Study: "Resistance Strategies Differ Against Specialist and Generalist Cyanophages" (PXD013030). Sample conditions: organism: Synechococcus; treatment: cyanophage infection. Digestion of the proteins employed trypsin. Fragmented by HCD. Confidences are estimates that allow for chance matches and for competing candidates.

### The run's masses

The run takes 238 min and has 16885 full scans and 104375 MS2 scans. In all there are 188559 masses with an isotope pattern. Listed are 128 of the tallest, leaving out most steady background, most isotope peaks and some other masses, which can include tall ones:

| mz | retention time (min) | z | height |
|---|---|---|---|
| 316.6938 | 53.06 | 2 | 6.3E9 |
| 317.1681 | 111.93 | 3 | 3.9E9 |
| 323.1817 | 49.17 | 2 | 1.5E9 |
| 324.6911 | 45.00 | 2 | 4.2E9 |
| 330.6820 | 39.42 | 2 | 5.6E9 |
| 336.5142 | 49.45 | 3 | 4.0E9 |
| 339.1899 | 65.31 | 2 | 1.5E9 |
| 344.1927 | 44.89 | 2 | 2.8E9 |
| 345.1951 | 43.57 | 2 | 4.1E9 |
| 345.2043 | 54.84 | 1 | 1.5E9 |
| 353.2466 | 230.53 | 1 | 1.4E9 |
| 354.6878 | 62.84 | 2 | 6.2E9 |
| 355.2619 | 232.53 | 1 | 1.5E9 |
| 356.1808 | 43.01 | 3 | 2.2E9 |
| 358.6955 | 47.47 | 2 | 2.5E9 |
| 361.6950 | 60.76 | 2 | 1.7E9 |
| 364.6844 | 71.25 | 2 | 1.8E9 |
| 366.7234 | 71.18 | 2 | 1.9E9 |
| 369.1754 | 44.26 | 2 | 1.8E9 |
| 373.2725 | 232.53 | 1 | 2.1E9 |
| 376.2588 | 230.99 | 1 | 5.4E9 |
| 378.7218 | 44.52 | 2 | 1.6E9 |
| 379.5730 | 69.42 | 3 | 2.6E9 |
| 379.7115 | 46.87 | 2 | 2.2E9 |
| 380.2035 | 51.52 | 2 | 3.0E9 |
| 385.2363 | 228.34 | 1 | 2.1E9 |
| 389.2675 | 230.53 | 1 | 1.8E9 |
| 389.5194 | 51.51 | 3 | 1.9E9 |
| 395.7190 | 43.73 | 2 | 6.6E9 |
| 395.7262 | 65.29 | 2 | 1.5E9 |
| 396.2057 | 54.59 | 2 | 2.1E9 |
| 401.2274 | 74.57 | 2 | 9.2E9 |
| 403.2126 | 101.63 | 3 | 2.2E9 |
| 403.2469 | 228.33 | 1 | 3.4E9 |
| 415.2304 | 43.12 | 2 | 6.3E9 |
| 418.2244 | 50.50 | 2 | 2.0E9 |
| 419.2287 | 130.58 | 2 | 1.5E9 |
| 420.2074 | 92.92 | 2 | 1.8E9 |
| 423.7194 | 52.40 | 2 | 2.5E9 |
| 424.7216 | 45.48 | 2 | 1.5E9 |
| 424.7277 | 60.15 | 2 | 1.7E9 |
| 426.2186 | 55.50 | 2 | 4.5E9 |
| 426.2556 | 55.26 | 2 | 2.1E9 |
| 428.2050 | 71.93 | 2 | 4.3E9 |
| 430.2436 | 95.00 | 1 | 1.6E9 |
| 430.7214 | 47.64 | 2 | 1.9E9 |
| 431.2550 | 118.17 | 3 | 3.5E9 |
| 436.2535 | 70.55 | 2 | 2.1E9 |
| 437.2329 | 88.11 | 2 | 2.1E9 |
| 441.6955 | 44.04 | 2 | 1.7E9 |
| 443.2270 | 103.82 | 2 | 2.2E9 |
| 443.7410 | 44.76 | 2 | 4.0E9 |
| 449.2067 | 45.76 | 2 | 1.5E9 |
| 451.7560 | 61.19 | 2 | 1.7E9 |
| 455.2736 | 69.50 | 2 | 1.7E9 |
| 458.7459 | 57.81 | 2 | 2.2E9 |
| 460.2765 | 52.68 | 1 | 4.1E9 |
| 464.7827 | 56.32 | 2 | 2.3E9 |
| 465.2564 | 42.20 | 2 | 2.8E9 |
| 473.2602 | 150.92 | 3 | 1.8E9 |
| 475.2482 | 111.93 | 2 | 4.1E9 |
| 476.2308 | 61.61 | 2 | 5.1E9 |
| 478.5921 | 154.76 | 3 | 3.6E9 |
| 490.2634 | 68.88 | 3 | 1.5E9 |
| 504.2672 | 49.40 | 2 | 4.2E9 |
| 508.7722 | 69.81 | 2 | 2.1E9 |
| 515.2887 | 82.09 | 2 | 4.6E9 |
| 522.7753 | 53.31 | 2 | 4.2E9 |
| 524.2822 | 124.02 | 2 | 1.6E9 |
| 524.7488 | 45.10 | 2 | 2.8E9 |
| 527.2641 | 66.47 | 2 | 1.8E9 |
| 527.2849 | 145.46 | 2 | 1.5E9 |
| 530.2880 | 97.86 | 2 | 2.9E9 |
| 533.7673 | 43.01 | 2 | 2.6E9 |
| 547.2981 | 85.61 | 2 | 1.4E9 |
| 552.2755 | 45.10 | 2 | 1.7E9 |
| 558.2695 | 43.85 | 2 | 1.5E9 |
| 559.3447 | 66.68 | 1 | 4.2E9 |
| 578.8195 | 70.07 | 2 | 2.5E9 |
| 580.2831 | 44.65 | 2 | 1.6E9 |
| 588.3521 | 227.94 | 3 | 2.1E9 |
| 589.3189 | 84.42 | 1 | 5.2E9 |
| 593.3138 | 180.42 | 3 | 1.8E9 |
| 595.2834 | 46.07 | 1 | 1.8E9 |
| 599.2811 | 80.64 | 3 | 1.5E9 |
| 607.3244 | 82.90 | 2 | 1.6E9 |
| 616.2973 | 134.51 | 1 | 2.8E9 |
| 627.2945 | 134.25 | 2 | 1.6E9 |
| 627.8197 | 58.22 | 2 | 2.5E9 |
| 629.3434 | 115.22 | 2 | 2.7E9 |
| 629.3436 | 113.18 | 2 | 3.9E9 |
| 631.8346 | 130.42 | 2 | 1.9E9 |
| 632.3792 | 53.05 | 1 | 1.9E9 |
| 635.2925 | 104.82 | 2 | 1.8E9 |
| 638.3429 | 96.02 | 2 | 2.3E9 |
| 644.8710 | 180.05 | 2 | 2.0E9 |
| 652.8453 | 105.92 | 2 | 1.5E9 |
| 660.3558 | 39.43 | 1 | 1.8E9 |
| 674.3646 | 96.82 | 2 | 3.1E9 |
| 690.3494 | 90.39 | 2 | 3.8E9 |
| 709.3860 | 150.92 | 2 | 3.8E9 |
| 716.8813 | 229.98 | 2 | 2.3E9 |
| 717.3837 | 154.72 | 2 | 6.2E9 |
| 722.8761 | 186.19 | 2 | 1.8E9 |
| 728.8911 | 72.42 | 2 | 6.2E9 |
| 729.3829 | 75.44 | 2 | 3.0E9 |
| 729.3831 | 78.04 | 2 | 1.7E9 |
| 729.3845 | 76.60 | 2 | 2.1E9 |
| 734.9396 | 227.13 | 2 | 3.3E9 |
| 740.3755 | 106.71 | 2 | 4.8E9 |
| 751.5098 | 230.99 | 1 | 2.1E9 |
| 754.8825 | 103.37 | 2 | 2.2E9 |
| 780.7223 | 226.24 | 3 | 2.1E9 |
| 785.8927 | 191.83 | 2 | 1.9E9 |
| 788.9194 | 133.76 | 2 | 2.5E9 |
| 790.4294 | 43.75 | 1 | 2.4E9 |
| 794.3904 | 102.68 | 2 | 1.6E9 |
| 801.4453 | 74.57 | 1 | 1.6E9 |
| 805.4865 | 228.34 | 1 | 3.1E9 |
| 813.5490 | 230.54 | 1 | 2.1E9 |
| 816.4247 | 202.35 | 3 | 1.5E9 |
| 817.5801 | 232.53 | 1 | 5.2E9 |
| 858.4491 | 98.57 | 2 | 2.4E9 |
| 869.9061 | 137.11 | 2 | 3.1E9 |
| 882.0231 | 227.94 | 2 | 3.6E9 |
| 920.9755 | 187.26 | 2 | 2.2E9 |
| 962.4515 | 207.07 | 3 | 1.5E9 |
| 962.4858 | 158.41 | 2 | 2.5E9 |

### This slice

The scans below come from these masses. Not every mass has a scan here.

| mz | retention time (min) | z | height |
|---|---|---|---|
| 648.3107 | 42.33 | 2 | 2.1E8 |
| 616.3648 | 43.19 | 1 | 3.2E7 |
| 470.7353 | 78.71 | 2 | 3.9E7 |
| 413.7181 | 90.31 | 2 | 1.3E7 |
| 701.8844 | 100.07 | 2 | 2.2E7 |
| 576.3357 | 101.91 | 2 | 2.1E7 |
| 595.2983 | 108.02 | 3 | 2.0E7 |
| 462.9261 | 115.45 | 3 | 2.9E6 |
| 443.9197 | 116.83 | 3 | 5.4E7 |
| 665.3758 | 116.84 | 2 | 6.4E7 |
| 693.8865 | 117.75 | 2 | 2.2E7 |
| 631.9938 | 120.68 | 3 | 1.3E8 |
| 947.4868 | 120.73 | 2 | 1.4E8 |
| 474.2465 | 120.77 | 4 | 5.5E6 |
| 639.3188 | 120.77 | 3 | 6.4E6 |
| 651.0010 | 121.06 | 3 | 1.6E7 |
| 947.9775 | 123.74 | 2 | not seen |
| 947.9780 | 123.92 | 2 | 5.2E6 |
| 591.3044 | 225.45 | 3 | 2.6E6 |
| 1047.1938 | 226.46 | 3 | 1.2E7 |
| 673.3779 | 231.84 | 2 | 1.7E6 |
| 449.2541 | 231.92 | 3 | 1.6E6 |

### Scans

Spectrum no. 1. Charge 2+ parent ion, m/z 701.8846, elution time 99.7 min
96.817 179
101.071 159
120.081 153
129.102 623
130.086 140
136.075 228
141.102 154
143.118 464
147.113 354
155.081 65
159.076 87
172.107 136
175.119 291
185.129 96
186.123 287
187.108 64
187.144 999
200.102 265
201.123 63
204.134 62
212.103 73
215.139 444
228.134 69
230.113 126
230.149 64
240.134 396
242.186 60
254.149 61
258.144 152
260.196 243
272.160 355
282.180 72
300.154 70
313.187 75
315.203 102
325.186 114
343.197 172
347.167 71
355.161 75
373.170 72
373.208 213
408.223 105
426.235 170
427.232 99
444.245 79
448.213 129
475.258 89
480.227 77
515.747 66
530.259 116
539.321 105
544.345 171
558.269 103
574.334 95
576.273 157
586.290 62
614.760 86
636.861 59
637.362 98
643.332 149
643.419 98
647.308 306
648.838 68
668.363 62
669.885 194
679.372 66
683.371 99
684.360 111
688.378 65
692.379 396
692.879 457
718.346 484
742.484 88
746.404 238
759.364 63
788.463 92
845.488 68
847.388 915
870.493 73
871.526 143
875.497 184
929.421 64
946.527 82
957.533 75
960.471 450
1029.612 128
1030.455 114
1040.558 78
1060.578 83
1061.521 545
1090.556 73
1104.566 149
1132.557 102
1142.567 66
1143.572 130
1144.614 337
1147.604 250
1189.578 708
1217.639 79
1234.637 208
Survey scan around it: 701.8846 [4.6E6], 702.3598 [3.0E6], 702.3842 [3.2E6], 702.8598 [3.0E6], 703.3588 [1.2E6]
What each peak is:
  147.11 y1 +K
  260.20 y2 +L
  870.49 y8
  957.53 y9 +S
  1104.57 y10 +M[Oxidation]
  1217.64 y11 +L
  759.36 b6
  480.23 b8^2 +AE
  515.75 b9^2 +A
  1143.57 b10 +I
  129.10 y1-18
  130.09 y1-17
  242.19 y2-18
  427.23 y8-17^2
  1040.56 y10-64
  282.18 b2-17
  669.89 p-64^2
  692.88 p-18^2
Candidate peptides:
#1 K[Carbamidomethyl]LM[Oxidation]SPEAEAILK [very weak, 35%]
#2 something unlisted [moderate, 65%]

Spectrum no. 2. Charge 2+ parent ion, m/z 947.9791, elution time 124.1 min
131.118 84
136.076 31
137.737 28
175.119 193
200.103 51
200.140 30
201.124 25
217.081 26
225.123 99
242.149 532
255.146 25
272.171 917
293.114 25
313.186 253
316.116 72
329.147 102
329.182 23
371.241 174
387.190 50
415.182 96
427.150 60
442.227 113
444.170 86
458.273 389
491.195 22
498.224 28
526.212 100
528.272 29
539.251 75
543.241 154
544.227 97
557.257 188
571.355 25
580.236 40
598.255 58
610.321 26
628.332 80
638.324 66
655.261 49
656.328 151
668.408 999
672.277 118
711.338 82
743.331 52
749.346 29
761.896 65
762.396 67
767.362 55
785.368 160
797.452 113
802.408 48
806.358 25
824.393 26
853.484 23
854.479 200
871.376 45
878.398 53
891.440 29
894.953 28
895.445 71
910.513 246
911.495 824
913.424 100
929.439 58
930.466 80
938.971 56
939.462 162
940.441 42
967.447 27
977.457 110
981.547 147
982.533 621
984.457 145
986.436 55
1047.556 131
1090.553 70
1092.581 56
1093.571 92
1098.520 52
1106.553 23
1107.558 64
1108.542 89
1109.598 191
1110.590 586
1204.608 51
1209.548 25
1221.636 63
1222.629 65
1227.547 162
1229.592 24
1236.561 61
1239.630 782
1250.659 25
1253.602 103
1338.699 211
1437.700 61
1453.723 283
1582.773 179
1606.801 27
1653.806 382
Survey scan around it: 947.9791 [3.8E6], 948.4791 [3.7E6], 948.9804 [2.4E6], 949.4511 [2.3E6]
What each peak is:
  175.12 y1 +R
  272.17 y2 +P
  371.24 y3 +V
  458.27 y4 +S
  571.36 y5 +I
  668.41 y6 +P
  797.45 y7 +Q[Deamidated]
  854.48 y8 +G
  911.50 y9 +G
  982.53 y10 +A
  1110.59 y11 +Q
  1239.63 y12 +E
  1338.70 y13 +V
  1453.72 y14 +D
  1582.77 y15 +E
  1653.81 y16 +A
  891.44 y17^2 +Q
  242.15 b2 +IQ
  313.19 b3 +A
  442.23 b4 +E
  557.26 b5 +D
  656.33 b6 +V
  785.37 b7 +E
  913.42 b8 +Q
  984.46 b9 +A
  1227.55 b12 +GGQ[Deamidated]
  255.15 y2-17
  1092.58 y11-18
  1093.57 y11-17
  225.12 b2-17
  539.25 b5-18
  767.36 b7-18
  1209.55 b12-18
  628.33 a6
  938.97 p-18^2
  939.46 p-17^2
  200.10 internal QA
  201.12 internal IS
  316.12 internal AED
  329.15 internal QAE
  415.18 internal AEDV
  444.17 internal QAED
Candidate peptides:
#1 IQAEDVEQAGGQ[Deamidated]PISVPR [very strong, 99%]

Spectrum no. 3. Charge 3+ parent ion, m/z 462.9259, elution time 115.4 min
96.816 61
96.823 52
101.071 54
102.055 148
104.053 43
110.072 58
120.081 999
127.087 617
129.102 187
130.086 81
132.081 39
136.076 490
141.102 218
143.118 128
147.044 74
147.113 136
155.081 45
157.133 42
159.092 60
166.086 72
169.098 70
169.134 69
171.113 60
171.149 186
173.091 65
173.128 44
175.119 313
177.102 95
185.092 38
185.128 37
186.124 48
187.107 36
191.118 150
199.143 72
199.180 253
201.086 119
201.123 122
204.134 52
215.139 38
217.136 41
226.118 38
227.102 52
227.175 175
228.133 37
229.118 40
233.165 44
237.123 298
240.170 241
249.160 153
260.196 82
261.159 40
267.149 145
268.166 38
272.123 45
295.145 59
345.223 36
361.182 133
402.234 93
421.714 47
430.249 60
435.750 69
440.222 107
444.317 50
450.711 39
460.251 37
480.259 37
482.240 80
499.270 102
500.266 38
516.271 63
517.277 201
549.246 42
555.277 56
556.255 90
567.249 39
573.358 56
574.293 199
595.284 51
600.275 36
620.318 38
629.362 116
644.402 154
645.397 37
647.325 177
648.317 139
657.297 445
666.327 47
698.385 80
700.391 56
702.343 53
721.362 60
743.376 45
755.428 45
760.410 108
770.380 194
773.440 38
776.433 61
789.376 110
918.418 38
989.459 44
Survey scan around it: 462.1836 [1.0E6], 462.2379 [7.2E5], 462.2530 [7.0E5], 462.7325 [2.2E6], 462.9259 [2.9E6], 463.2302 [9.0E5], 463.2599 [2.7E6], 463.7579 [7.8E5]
What each peak is:
  147.11 y1 +K
  260.20 y2 +L
  444.32 y4 +AI
  573.36 y5 +E
  644.40 y6 +A
  773.44 y7 +E
  435.75 y8^2 +P
  186.12 b1 +[Carbamidomethyl]-K
  430.25 b3 +LM
  517.28 b4 +S
  743.38 b6 +PE
  129.10 y1-18
  130.09 y1-17
  755.43 y7-18
  141.10 b2-18^2
  499.27 b4-18
  102.06 immonium E
  104.05 immonium M
Candidate peptides:
#1 [Carbamidomethyl]-KLMSPEAEAILK [very weak, 20%]
#2 K[Carbamidomethyl]LMSPEAEAILK [very weak, 20%]
#3 something unlisted [weak, 60%]
The peaks do not settle the modification site.

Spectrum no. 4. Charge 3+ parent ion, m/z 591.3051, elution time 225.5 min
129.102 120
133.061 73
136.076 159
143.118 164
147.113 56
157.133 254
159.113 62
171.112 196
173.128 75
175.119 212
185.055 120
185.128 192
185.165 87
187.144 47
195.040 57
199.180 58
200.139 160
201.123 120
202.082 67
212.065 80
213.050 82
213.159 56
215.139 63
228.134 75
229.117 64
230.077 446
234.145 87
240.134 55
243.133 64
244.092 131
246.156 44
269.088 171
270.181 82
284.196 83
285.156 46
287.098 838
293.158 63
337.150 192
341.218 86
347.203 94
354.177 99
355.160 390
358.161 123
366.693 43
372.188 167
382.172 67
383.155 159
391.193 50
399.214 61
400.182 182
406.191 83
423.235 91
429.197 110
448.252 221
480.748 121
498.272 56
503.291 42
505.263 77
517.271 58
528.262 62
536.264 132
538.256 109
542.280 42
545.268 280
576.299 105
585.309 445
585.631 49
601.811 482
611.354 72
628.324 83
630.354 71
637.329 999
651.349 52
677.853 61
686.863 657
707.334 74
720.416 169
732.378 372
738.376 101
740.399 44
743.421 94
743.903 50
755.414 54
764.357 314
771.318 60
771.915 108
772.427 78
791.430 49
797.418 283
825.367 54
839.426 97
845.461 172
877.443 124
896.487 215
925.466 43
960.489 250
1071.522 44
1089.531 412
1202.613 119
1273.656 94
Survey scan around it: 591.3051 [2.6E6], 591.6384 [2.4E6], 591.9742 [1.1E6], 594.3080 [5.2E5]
What each peak is:
  175.12 y1 +R
  246.16 y2 +A
  347.20 y3 +T
  448.25 y4 +T
  585.31 y5 +H
  293.16 y5^2
  732.38 y6 +F
  366.69 y6^2
  845.46 y7 +L
  423.24 y7^2
  960.49 y8 +D
  480.75 y8^2
  1089.53 y9 +E
  545.27 y9^2
  1202.61 y10 +I
  601.81 y10^2
  1273.66 y11 +A
  637.33 y11^2
  686.86 y12^2 +V
  771.92 y14^2 +GL
  230.08 b2 +DN
  287.10 b3 +G
  400.18 b4 +L
  1071.52 y9-18
  536.26 y9-18^2
  628.32 y11-18^2
  677.85 y12-18^2
  212.07 b2-18
  213.05 b2-17
  269.09 b3-18
  382.17 b4-18
  383.16 b4-17
  202.08 a2
  372.19 a4
  585.63 p-17^3
  143.12 internal GL-28
  157.13 internal AI-28
  171.11 internal GL
  185.13 internal AI
  185.17 internal LV-28
  201.12 internal DL-28
  213.16 internal LV
  215.14 internal IE-28
  229.12 internal DL
  243.13 internal IE
  270.18 internal GLV
  284.20 internal LVA
  285.16 internal NGL
  341.22 internal GLVA
  358.16 internal IED
  429.20 internal AIED
Candidate peptides:
#1 DNGLVAIEDLFHTTAR [very strong, 99%]

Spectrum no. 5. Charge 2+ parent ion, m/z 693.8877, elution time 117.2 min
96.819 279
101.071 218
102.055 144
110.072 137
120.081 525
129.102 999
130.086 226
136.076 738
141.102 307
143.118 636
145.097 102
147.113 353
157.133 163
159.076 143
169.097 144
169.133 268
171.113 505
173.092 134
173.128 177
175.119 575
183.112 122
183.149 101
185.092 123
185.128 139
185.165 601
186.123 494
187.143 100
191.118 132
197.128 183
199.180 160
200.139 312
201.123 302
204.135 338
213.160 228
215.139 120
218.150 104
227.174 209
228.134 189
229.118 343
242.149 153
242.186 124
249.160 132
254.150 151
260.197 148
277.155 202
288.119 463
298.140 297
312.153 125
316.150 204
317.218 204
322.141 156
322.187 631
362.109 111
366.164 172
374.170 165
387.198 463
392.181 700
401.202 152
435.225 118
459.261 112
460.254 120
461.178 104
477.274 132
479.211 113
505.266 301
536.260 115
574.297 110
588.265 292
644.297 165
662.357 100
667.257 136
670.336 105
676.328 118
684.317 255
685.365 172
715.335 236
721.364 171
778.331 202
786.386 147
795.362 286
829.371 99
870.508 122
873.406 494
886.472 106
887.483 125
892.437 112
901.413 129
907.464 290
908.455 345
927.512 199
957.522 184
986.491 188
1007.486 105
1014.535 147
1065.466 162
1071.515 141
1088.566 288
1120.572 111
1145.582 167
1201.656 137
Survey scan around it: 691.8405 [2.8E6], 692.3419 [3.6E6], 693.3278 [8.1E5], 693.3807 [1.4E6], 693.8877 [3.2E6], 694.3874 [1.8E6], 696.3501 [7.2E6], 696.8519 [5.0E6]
What each peak is:
  147.11 y1 +K
  260.20 y2 +L
  927.51 y8
  1014.54 y9 +S
  1145.58 y10 +M
  242.19 b2 +KL
  460.25 b4 +MS
  129.10 y1-18
  130.09 y1-17
  685.37 p-17^2
  102.06 immonium E
Candidate peptides:
#1 KLMSPEAE[Carbamidomethyl]AILK [very weak, 15%]
#2 KLMSPE[Carbamidomethyl]AEAILK [very weak, 15%]
#3 K[Carbamidomethyl]LMSPEAEAILK [very weak, 5%]
#4 something unlisted [moderate, 65%]
The peaks do not settle the modification site.

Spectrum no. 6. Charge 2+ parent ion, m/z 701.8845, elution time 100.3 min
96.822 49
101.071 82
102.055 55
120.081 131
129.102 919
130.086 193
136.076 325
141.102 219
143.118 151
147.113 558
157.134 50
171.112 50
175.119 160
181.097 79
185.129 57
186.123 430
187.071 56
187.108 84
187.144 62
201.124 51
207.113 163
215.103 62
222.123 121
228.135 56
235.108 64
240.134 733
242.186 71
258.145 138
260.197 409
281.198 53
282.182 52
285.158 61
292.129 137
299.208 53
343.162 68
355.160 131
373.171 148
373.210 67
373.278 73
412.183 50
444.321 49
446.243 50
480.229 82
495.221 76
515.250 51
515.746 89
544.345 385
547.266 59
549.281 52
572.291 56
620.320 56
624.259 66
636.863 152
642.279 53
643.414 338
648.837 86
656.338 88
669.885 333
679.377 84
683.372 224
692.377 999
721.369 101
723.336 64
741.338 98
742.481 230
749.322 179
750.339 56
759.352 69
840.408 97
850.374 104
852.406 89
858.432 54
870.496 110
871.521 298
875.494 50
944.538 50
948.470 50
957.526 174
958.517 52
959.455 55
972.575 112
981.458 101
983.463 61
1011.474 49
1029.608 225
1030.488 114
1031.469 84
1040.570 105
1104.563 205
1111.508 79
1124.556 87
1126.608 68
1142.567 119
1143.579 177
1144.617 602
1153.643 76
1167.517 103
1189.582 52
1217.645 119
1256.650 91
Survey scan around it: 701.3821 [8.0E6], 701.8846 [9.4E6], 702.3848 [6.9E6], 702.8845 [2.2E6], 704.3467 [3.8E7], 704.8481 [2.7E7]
What each peak is:
  147.11 y1 +K
  260.20 y2 +L
  373.28 y3 +I
  444.32 y4 +A
  870.50 y8
  957.53 y9 +S
  1104.56 y10 +M[Oxidation]
  1217.65 y11 +L
  299.21 b2 +K[Carbamidomethyl]L
  446.24 b3 +M[Oxidation]
  959.46 b8
  480.23 b8^2
  1030.49 b9 +A
  515.75 b9^2
  1143.58 b10 +I
  572.29 b10^2
  1256.65 b11 +L
  129.10 y1-18
  130.09 y1-17
  242.19 y2-18
  1040.57 y10-64
  1153.64 y11-64
  281.20 b2-18
  282.18 b2-17
  620.32 b11-17^2
  669.89 p-64^2
  102.06 immonium E
Candidate peptides:
#1 K[Carbamidomethyl]LM[Oxidation]SPEAEAILK [moderate, 75%]
#2 [Carbamidomethyl]-KLM[Oxidation]SPEAEAILK [very weak, 15%]
The peaks do not settle the modification site.

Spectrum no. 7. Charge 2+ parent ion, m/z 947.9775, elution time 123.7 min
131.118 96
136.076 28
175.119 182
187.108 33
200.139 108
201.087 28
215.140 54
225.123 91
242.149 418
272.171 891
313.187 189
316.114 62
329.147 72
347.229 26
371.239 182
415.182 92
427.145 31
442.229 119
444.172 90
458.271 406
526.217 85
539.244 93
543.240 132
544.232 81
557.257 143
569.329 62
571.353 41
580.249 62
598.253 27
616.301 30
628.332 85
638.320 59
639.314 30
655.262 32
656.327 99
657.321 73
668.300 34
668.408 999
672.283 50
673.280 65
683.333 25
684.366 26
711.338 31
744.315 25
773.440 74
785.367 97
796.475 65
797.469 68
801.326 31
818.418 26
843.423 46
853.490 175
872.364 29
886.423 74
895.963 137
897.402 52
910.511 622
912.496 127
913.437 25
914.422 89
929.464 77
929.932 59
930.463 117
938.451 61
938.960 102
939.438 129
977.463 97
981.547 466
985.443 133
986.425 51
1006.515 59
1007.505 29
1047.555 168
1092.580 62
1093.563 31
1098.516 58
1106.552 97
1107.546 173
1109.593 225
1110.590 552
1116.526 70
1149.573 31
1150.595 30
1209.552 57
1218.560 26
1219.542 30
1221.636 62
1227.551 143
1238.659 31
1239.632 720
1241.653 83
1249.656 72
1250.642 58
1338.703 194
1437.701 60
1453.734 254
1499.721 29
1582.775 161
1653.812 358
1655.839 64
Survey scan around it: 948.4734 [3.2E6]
The same precursor as scan 2 and at about the same time. A modification may sit on another residue here, which would move the fragments between the two sites. Shared peaks include scan 2's y5, y6, y11, y12, y13, y14, y15 and y16.
What each peak is:
  175.12 y1 +R
  272.17 y2 +P
  371.24 y3 +V
  458.27 y4 +S
  571.35 y5 +I
  668.41 y6 +P
  796.48 y7 +Q
  853.49 y8 +G
  910.51 y9 +G
  981.55 y10 +A
  1110.59 y11 +Q[Deamidated]
  1239.63 y12 +E
  1338.70 y13 +V
  1453.73 y14 +D
  1582.78 y15 +E
  1653.81 y16 +A
  242.15 b2 +IQ
  313.19 b3 +A
  442.23 b4 +E
  557.26 b5 +D
  656.33 b6 +V
  785.37 b7 +E
  985.44 b9 +Q[Deamidated]A
  1227.55 b12 +GGQ
  1437.70 b14 +PI
  1092.58 y11-18
  1093.56 y11-17
  1221.64 y12-18
  225.12 b2-17
  539.24 b5-18
  638.32 b6-18
  1209.55 b12-18
  628.33 a6
  187.11 internal SV
  201.09 internal AE
  316.11 internal AED
  329.15 internal QAE
  415.18 internal AEDV
  444.17 internal QAED
Candidate peptides:
#1 IQAEDVEQ[Deamidated]AGGQPISVPR [very strong, 99%]

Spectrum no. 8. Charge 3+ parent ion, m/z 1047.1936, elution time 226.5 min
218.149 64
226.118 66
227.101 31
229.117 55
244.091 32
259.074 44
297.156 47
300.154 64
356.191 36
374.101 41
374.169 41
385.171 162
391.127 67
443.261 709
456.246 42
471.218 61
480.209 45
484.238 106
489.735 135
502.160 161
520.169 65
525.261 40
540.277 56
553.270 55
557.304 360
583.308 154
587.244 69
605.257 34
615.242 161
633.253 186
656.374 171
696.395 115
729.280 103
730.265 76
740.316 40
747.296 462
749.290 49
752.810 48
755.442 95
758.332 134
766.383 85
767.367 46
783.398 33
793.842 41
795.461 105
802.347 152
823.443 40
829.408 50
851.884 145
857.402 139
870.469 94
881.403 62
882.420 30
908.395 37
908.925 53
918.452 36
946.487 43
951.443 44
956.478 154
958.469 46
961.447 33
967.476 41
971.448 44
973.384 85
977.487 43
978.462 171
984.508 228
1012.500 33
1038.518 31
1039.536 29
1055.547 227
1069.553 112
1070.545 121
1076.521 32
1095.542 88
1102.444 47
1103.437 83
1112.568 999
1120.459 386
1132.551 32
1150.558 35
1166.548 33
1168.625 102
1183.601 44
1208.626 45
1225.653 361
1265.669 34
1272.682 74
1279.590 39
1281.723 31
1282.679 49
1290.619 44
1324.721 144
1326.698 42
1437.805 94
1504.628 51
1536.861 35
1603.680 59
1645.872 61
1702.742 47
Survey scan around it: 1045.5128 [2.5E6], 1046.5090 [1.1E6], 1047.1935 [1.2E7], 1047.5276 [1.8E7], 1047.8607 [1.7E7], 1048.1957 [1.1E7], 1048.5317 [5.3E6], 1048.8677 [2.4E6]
What each peak is:
  218.15 y2 +AK
  443.26 y4 +PQ
  557.30 y5 +N
  656.37 y6 +V
  755.44 y7 +V
  870.47 y8 +D
  984.51 y9 +N
  1055.55 y10 +A
  1112.57 y11 +G
  1225.65 y12 +L
  1324.72 y13 +V
  1437.81 y14 +L
  1536.86 y15 +V
  520.17 b4
  633.25 b5 +I
  747.30 b6 +N
  973.38 b8 +PE
  1120.46 b9 +F
  1504.63 b13
  1603.68 b14 +V
  540.28 y5-17
  967.48 y9-17
  1038.52 y10-17
  1095.54 y11-17
  1208.63 y12-17
  259.07 b2-18
  374.10 b3-18
  502.16 b4-18
  615.24 b5-18
  729.28 b6-18
  730.27 b6-17
  1102.44 b9-18
  1103.44 b9-17
  605.26 a5
  226.12 internal PQ
  227.10 internal PE
  244.09 internal DQ
  297.16 internal PQA
  356.19 internal QIN
  374.17 internal PEF
  385.17 internal PATD
  391.13 internal M[Oxidation]DQ
  471.22 internal DQIN
  484.24 internal PATDV
  583.31 internal PATDVV
Candidate peptides:
#1 EM[Oxidation]DQINPEFPATDVVLVLGANDVVNPQAK [very strong, 99%]

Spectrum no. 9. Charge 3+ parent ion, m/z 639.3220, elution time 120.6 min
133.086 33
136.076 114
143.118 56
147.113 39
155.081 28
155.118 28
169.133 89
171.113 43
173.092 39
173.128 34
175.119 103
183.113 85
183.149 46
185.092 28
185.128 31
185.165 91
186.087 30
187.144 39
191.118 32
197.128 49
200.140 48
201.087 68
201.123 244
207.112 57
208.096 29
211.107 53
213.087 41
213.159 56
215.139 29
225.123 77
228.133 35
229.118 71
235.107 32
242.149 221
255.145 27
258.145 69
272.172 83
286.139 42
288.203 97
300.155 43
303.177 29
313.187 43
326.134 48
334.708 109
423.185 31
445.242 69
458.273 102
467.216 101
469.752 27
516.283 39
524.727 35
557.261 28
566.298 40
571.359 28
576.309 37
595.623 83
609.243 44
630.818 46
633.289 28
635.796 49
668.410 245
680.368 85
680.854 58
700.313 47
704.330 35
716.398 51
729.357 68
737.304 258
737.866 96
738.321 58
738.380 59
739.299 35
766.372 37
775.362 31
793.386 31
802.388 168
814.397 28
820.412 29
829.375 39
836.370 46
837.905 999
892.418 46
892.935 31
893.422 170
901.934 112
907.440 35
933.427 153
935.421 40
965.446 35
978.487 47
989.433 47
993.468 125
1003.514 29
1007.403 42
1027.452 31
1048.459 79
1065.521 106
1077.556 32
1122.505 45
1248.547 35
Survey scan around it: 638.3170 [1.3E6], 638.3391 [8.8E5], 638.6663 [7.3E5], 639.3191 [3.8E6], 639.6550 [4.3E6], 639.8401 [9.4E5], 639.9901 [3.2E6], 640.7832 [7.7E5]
What each peak is: no assignments
Candidate peptides: unidentified

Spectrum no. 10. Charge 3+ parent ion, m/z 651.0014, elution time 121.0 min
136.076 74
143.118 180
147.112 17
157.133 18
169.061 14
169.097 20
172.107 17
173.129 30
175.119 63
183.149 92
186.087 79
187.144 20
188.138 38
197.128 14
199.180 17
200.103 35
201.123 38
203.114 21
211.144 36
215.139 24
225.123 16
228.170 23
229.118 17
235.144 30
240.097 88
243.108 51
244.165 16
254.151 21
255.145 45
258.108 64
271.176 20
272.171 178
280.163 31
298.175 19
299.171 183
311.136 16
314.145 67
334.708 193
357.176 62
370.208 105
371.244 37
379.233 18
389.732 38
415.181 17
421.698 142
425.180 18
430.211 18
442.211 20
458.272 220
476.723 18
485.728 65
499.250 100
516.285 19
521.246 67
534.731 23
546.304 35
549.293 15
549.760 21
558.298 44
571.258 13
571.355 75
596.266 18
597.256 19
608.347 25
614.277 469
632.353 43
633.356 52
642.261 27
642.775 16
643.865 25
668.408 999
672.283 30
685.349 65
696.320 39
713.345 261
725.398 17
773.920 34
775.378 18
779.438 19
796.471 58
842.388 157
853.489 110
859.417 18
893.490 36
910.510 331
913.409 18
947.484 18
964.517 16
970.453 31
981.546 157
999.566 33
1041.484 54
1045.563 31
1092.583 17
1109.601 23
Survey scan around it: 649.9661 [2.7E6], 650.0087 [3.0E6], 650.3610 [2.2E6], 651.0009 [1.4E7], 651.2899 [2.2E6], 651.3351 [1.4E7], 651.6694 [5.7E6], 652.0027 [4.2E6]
Compared with scan 2, the neutral mass is about 56.04 Da heavier. The peaks in common include scan 2's y1, y2, y4, y5 and y6. Moved by the same mass: scan 2's y7 to 853.49 (y8 here), y8 to 910.51 (y9 here).
What each peak is:
  175.12 y1 +R
  272.17 y2 +P
  458.27 y4 +SV
  571.36 y5 +I
  668.41 y6 +P
  334.71 y6^2
  796.47 y7 +Q
  853.49 y8 +G
  910.51 y9 +G
  981.55 y10 +A
  1109.60 y11 +Q
  299.17 b2 +[Carbamidomethyl]-IQ
  370.21 b3 +A
  499.25 b4 +E
  614.28 b5 +D
  713.35 b6 +V
  842.39 b7 +E
  970.45 b8 +Q
  1041.48 b9 +A
  255.15 y2-17
  779.44 y7-17
  389.73 y7-18^2
  893.49 y9-17
  964.52 y10-17
  1092.58 y11-17
  546.30 y11-18^2
  596.27 b5-18
  597.26 b5-17
  696.32 b6-17
  143.12 a1
  271.18 a2
  685.35 a6
  172.11 internal QA-28
  173.13 internal IS-28
  183.15 internal PI-28
  186.09 internal GQ
  197.13 internal VP
  200.10 internal QA
  201.12 internal IS
  211.14 internal PI
  229.12 internal VE
  240.10 internal EQ-18
  243.11 internal GGQ
  258.11 internal EQ
  280.16 internal PIS-18
  298.18 internal PIS
  314.15 internal QAGG
  357.18 internal VEQ
  415.18 internal AEDV
Candidate peptides:
#1 [Carbamidomethyl]-IQAEDVEQAGGQPISVPR [moderate, 70%]
#2 something unlisted [very weak, 30%]

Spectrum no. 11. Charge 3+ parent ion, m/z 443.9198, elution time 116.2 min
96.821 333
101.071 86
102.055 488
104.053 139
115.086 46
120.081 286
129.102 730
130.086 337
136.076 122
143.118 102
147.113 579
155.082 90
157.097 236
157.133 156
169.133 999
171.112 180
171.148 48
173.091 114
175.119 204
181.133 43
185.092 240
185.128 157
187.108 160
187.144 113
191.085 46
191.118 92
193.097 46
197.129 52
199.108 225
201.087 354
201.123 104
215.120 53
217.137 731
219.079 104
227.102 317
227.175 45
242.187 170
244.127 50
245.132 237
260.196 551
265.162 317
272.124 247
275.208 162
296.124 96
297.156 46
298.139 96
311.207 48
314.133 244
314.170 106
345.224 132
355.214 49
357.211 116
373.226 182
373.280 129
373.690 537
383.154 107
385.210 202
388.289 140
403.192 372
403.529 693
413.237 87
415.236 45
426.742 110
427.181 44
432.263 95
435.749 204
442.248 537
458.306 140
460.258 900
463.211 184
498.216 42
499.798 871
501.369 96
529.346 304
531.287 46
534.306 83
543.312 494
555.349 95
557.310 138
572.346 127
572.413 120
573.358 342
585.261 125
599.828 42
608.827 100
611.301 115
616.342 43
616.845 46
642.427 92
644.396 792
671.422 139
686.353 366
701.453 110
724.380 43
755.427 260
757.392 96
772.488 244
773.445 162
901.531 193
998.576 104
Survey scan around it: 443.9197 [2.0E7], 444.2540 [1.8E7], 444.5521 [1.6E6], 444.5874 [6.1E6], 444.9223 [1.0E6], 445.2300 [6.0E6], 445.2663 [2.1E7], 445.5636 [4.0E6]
What each peak is:
  147.11 y1 +K
  260.20 y2 +L
  373.28 y3 +I
  187.14 y3^2
  573.36 y5 +EA
  644.40 y6 +A
  773.45 y7 +E
  435.75 y8^2 +P
  242.19 b2 +KL
  373.23 b3 +M
  460.26 b4 +S
  557.31 b5 +P
  686.35 b6 +E
  757.39 b7 +A
  129.10 y1-18
  130.09 y1-17
  555.35 y5-18
  755.43 y7-18
  426.74 y8-18^2
  355.21 b3-18
  442.25 b4-18
  432.26 a4
  272.12 internal AEA
  296.12 internal SPE-18
  298.14 internal PEA
  314.13 internal SPE
  314.17 internal EAI
  385.21 internal AEAI
  427.18 internal PEAE
  498.22 internal PEAEA
  611.30 internal PEAEAI
  102.06 immonium E
  104.05 immonium M
Candidate peptides:
#1 KLMSPEAEAILK [very strong, 99%]

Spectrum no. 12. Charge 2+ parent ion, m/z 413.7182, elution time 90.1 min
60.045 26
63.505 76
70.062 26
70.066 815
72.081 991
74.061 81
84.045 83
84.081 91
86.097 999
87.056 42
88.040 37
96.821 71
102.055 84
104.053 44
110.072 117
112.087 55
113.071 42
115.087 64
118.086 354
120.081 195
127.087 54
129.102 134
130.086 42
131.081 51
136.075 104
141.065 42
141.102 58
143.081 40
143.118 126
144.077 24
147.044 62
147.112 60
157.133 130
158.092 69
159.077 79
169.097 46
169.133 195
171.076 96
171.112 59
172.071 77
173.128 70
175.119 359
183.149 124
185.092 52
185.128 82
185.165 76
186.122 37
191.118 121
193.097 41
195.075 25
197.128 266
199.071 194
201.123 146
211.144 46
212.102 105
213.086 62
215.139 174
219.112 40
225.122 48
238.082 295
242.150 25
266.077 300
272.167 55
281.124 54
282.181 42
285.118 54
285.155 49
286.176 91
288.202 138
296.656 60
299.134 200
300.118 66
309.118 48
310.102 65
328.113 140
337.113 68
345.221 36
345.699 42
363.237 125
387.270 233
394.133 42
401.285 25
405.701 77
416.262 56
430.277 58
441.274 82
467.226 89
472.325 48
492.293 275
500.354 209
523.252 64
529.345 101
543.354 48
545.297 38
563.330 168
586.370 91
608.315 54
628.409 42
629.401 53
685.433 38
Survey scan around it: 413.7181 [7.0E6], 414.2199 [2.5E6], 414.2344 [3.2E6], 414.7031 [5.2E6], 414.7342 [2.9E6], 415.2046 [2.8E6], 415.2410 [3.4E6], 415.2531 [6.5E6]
What each peak is:
  118.09 y1 +V
  286.18 y3 +PA
  171.11 y2-18
  225.12 b2-18
  523.25 b5-18
  102.06 a1
  215.14 a2
  281.12 internal PNS-18
  299.13 internal PNS
  467.23 internal PNSPA
  60.05 immonium S
  70.07 immonium P
  72.08 immonium V
  84.05 immonium E-18
  86.10 immonium L/I
  87.06 immonium N
Candidate peptides:
#1 ELPNSPAV [weak, 60%]
#2 something unlisted [weak, 40%]

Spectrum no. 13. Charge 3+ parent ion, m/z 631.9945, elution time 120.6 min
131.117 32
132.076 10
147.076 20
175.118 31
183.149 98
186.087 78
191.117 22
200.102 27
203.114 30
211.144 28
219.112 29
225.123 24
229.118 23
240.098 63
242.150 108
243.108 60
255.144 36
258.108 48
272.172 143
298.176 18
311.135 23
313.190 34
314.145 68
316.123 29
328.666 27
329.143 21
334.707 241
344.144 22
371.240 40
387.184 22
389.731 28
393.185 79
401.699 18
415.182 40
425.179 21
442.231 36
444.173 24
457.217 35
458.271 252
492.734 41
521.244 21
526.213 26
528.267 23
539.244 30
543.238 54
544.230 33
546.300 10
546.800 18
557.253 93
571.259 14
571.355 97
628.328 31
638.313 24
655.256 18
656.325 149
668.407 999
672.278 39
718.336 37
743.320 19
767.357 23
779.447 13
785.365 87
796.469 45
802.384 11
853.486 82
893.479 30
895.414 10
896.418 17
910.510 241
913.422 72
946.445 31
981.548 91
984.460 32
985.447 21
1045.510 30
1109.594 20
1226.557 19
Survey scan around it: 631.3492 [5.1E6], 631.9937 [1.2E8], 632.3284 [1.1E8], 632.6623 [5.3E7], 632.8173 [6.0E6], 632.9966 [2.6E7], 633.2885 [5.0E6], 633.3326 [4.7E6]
Relative to scan 7, the neutral mass is about 0.98 Da lighter. Recurring here: that scan's y3, y4, y5, y6, y7, y8, y9 and y10. Moved by the same mass: that scan's b9 to 984.46, b12 to 1226.56, y11 to 1109.59.
What each peak is:
  175.12 y1 +R
  272.17 y2 +P
  371.24 y3 +V
  458.27 y4 +S
  571.36 y5 +I
  668.41 y6 +P
  334.71 y6^2
  796.47 y7 +Q
  853.49 y8 +G
  910.51 y9 +G
  981.55 y10 +A
  1109.59 y11 +Q
  242.15 b2 +IQ
  313.19 b3 +A
  442.23 b4 +E
  557.25 b5 +D
  656.33 b6 +V
  785.37 b7 +E
  913.42 b8 +Q
  984.46 b9 +A
  1226.56 b12 +GGQ
  255.14 y2-17
  779.45 y7-17
  389.73 y7-18^2
  893.48 y9-17
  546.30 y11-18^2
  225.12 b2-17
  539.24 b5-18
  638.31 b6-18
  767.36 b7-18
  895.41 b8-18
  628.33 a6
  183.15 internal PI-28
  186.09 internal GQ
  200.10 internal QA
  211.14 internal PI
  229.12 internal VE
  240.10 internal EQ-18
  243.11 internal GGQ
  258.11 internal EQ
  298.18 internal PIS
  311.14 internal QAE-18
  314.15 internal QAGG
  329.14 internal QAE
  344.14 internal EDV
  415.18 internal AEDV
  444.17 internal QAED
Candidate peptides:
#1 IQAEDVEQAGGQPISVPR [very strong, 99%]

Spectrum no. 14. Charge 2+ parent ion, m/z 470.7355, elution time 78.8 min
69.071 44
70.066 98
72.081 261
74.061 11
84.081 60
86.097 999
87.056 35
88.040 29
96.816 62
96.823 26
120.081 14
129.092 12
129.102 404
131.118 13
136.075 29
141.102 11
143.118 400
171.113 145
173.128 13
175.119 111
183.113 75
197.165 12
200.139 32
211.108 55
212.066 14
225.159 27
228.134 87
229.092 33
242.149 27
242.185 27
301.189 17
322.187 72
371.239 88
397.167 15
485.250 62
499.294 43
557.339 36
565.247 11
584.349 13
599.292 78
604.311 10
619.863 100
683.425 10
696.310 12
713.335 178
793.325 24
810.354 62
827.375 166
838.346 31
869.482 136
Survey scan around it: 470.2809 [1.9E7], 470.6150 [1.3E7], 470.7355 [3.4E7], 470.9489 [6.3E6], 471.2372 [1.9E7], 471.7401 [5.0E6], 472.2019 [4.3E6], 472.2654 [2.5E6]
What each peak is:
  175.12 y1 +R
  322.19 y2 +F
  485.25 y3 +Y
  599.29 y4 +N
  713.34 y5 +N
  827.38 y6 +N
  228.13 b2 +IN
  696.31 y5-17
  810.35 y6-17
  211.11 b2-17
  200.14 a2
  229.09 internal NN
  86.10 immonium L/I
  87.06 immonium N
  120.08 immonium F
  136.08 immonium Y
Candidate peptides:
#1 INNNYFR [very strong, 99%]

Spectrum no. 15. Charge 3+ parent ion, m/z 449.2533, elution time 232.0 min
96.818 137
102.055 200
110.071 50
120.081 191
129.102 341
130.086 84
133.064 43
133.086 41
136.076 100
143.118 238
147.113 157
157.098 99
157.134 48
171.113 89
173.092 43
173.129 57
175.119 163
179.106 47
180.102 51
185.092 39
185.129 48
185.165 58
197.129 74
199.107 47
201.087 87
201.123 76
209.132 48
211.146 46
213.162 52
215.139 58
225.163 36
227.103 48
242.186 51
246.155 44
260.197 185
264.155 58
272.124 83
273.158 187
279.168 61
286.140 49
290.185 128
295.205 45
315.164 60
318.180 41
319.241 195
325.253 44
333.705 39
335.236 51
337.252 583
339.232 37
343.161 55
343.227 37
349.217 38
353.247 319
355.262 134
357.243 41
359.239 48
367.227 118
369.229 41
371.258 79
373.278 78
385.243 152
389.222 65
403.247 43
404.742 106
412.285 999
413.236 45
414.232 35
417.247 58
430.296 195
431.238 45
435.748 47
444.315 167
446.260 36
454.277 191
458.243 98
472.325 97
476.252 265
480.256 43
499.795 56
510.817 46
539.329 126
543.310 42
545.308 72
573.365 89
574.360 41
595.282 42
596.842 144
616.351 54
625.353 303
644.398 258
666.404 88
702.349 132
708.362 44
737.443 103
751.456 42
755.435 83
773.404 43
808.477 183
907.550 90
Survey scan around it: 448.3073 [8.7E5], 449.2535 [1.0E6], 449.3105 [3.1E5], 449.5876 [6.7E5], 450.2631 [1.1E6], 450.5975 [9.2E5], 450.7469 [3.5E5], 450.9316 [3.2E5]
Against scan 11, the neutral mass is about 16.00 Da heavier. Shared peaks include that scan's b2, y1, y2, y3, y5, y6 and y8^2. Moved by the same mass: that scan's b3 to 389.22, b4 to 476.25, b6 to 702.35.
What each peak is:
  147.11 y1 +K
  260.20 y2 +L
  373.28 y3 +I
  444.32 y4 +A
  573.37 y5 +E
  644.40 y6 +A
  435.75 y8^2 +PE
  242.19 b2 +KL
  389.22 b3 +M[Oxidation]
  476.25 b4 +S
  702.35 b6 +PE
  129.10 y1-18
  130.09 y1-17
  755.44 y7-18
  225.16 b2-17
  458.24 b4-18
  343.16 b6-17^2
  102.06 immonium E
Candidate peptides:
#1 KLM[Oxidation]SPEAEAILK [very strong, 99%]

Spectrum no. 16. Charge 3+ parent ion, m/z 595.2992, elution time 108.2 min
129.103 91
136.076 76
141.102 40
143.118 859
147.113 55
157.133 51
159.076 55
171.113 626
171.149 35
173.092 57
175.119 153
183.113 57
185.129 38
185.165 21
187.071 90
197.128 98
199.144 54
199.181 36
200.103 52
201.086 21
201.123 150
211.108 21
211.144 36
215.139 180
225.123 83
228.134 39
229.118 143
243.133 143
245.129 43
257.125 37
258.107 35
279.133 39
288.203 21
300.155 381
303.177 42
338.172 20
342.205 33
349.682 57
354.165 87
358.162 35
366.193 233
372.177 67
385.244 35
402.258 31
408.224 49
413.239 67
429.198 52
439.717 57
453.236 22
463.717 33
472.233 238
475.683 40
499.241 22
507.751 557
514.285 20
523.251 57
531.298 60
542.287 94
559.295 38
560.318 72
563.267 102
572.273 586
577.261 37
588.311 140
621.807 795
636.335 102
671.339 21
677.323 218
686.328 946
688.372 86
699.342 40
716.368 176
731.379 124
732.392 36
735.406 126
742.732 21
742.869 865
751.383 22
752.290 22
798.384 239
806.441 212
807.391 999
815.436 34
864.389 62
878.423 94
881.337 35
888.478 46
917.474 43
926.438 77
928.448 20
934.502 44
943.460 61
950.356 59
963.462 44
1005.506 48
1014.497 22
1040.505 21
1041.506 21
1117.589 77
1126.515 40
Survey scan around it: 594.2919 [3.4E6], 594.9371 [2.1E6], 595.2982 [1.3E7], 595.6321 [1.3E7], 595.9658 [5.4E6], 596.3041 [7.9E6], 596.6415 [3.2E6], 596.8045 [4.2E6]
What each peak is:
  175.12 y1 +R
  402.26 y3 +AR
  531.30 y4 +E
  731.38 y6 +AE
  366.19 y6^2
  943.46 y8 +PD
  472.23 y8^2
  1014.50 y9 +A
  507.75 y9^2
  572.27 y10^2 +E
  621.81 y11^2 +V
  686.33 y12^2 +E
  742.87 y13^2 +L
  807.39 y14^2 +E
  171.11 b2 +AV
  300.16 b3 +E
  413.24 b4 +L
  542.29 b5 +E
  926.44 y8-17
  463.72 y8-17^2
  499.24 y9-17^2
  1126.52 y10-17
  563.27 y10-18^2
  677.32 y12-18^2
  798.38 y14-18^2
  143.12 a2
  385.24 a4
  514.29 a5
  159.08 internal DA-28
  173.09 internal EA-28
  187.07 internal DA
  201.09 internal EA
  201.12 internal VE-28
  211.11 internal VE-18
  215.14 internal EL-28
  225.12 internal EL-18
  229.12 internal VE
  243.13 internal EL
  354.17 internal ELE-18
  358.16 internal EVE
  372.18 internal ELE
  429.20 internal EVEA
Candidate peptides:
#1 AVELEVEAPDAEEARR [very strong, 99%]

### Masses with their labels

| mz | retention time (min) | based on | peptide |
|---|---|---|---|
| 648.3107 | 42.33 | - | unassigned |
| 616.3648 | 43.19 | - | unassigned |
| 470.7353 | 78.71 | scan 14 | INNNYFR |
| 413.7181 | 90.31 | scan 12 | ELPNSPAV (uncertain) |
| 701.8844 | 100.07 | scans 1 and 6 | K[Carbamidomethyl]LM[Oxidation]SPEAEAILK (site uncertain) |
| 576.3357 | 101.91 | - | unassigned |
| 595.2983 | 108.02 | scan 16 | AVELEVEAPDAEEARR |
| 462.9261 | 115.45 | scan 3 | [Carbamidomethyl]-KLMSPEAEAILK (only a guess) |
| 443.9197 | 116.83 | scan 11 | KLMSPEAEAILK |
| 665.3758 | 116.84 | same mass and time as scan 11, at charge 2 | KLMSPEAEAILK |
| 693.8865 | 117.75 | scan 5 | KLMSPEAE[Carbamidomethyl]AILK (only a guess) |
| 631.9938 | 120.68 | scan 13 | IQAEDVEQAGGQPISVPR |
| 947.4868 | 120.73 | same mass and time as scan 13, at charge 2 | IQAEDVEQAGGQPISVPR |
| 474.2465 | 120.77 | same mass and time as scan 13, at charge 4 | IQAEDVEQAGGQPISVPR |
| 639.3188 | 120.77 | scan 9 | unassigned |
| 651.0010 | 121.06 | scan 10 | [Carbamidomethyl]-IQAEDVEQAGGQPISVPR (uncertain) |
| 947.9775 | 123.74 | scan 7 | IQAEDVEQ[Deamidated]AGGQPISVPR |
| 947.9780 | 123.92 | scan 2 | IQAEDVEQAGGQ[Deamidated]PISVPR |
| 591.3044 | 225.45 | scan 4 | DNGLVAIEDLFHTTAR |
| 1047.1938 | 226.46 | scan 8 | EM[Oxidation]DQINPEFPATDVVLVLGANDVVNPQAK |
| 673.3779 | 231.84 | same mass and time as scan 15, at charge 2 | KLM[Oxidation]SPEAEAILK |
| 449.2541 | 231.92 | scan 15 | KLM[Oxidation]SPEAEAILK |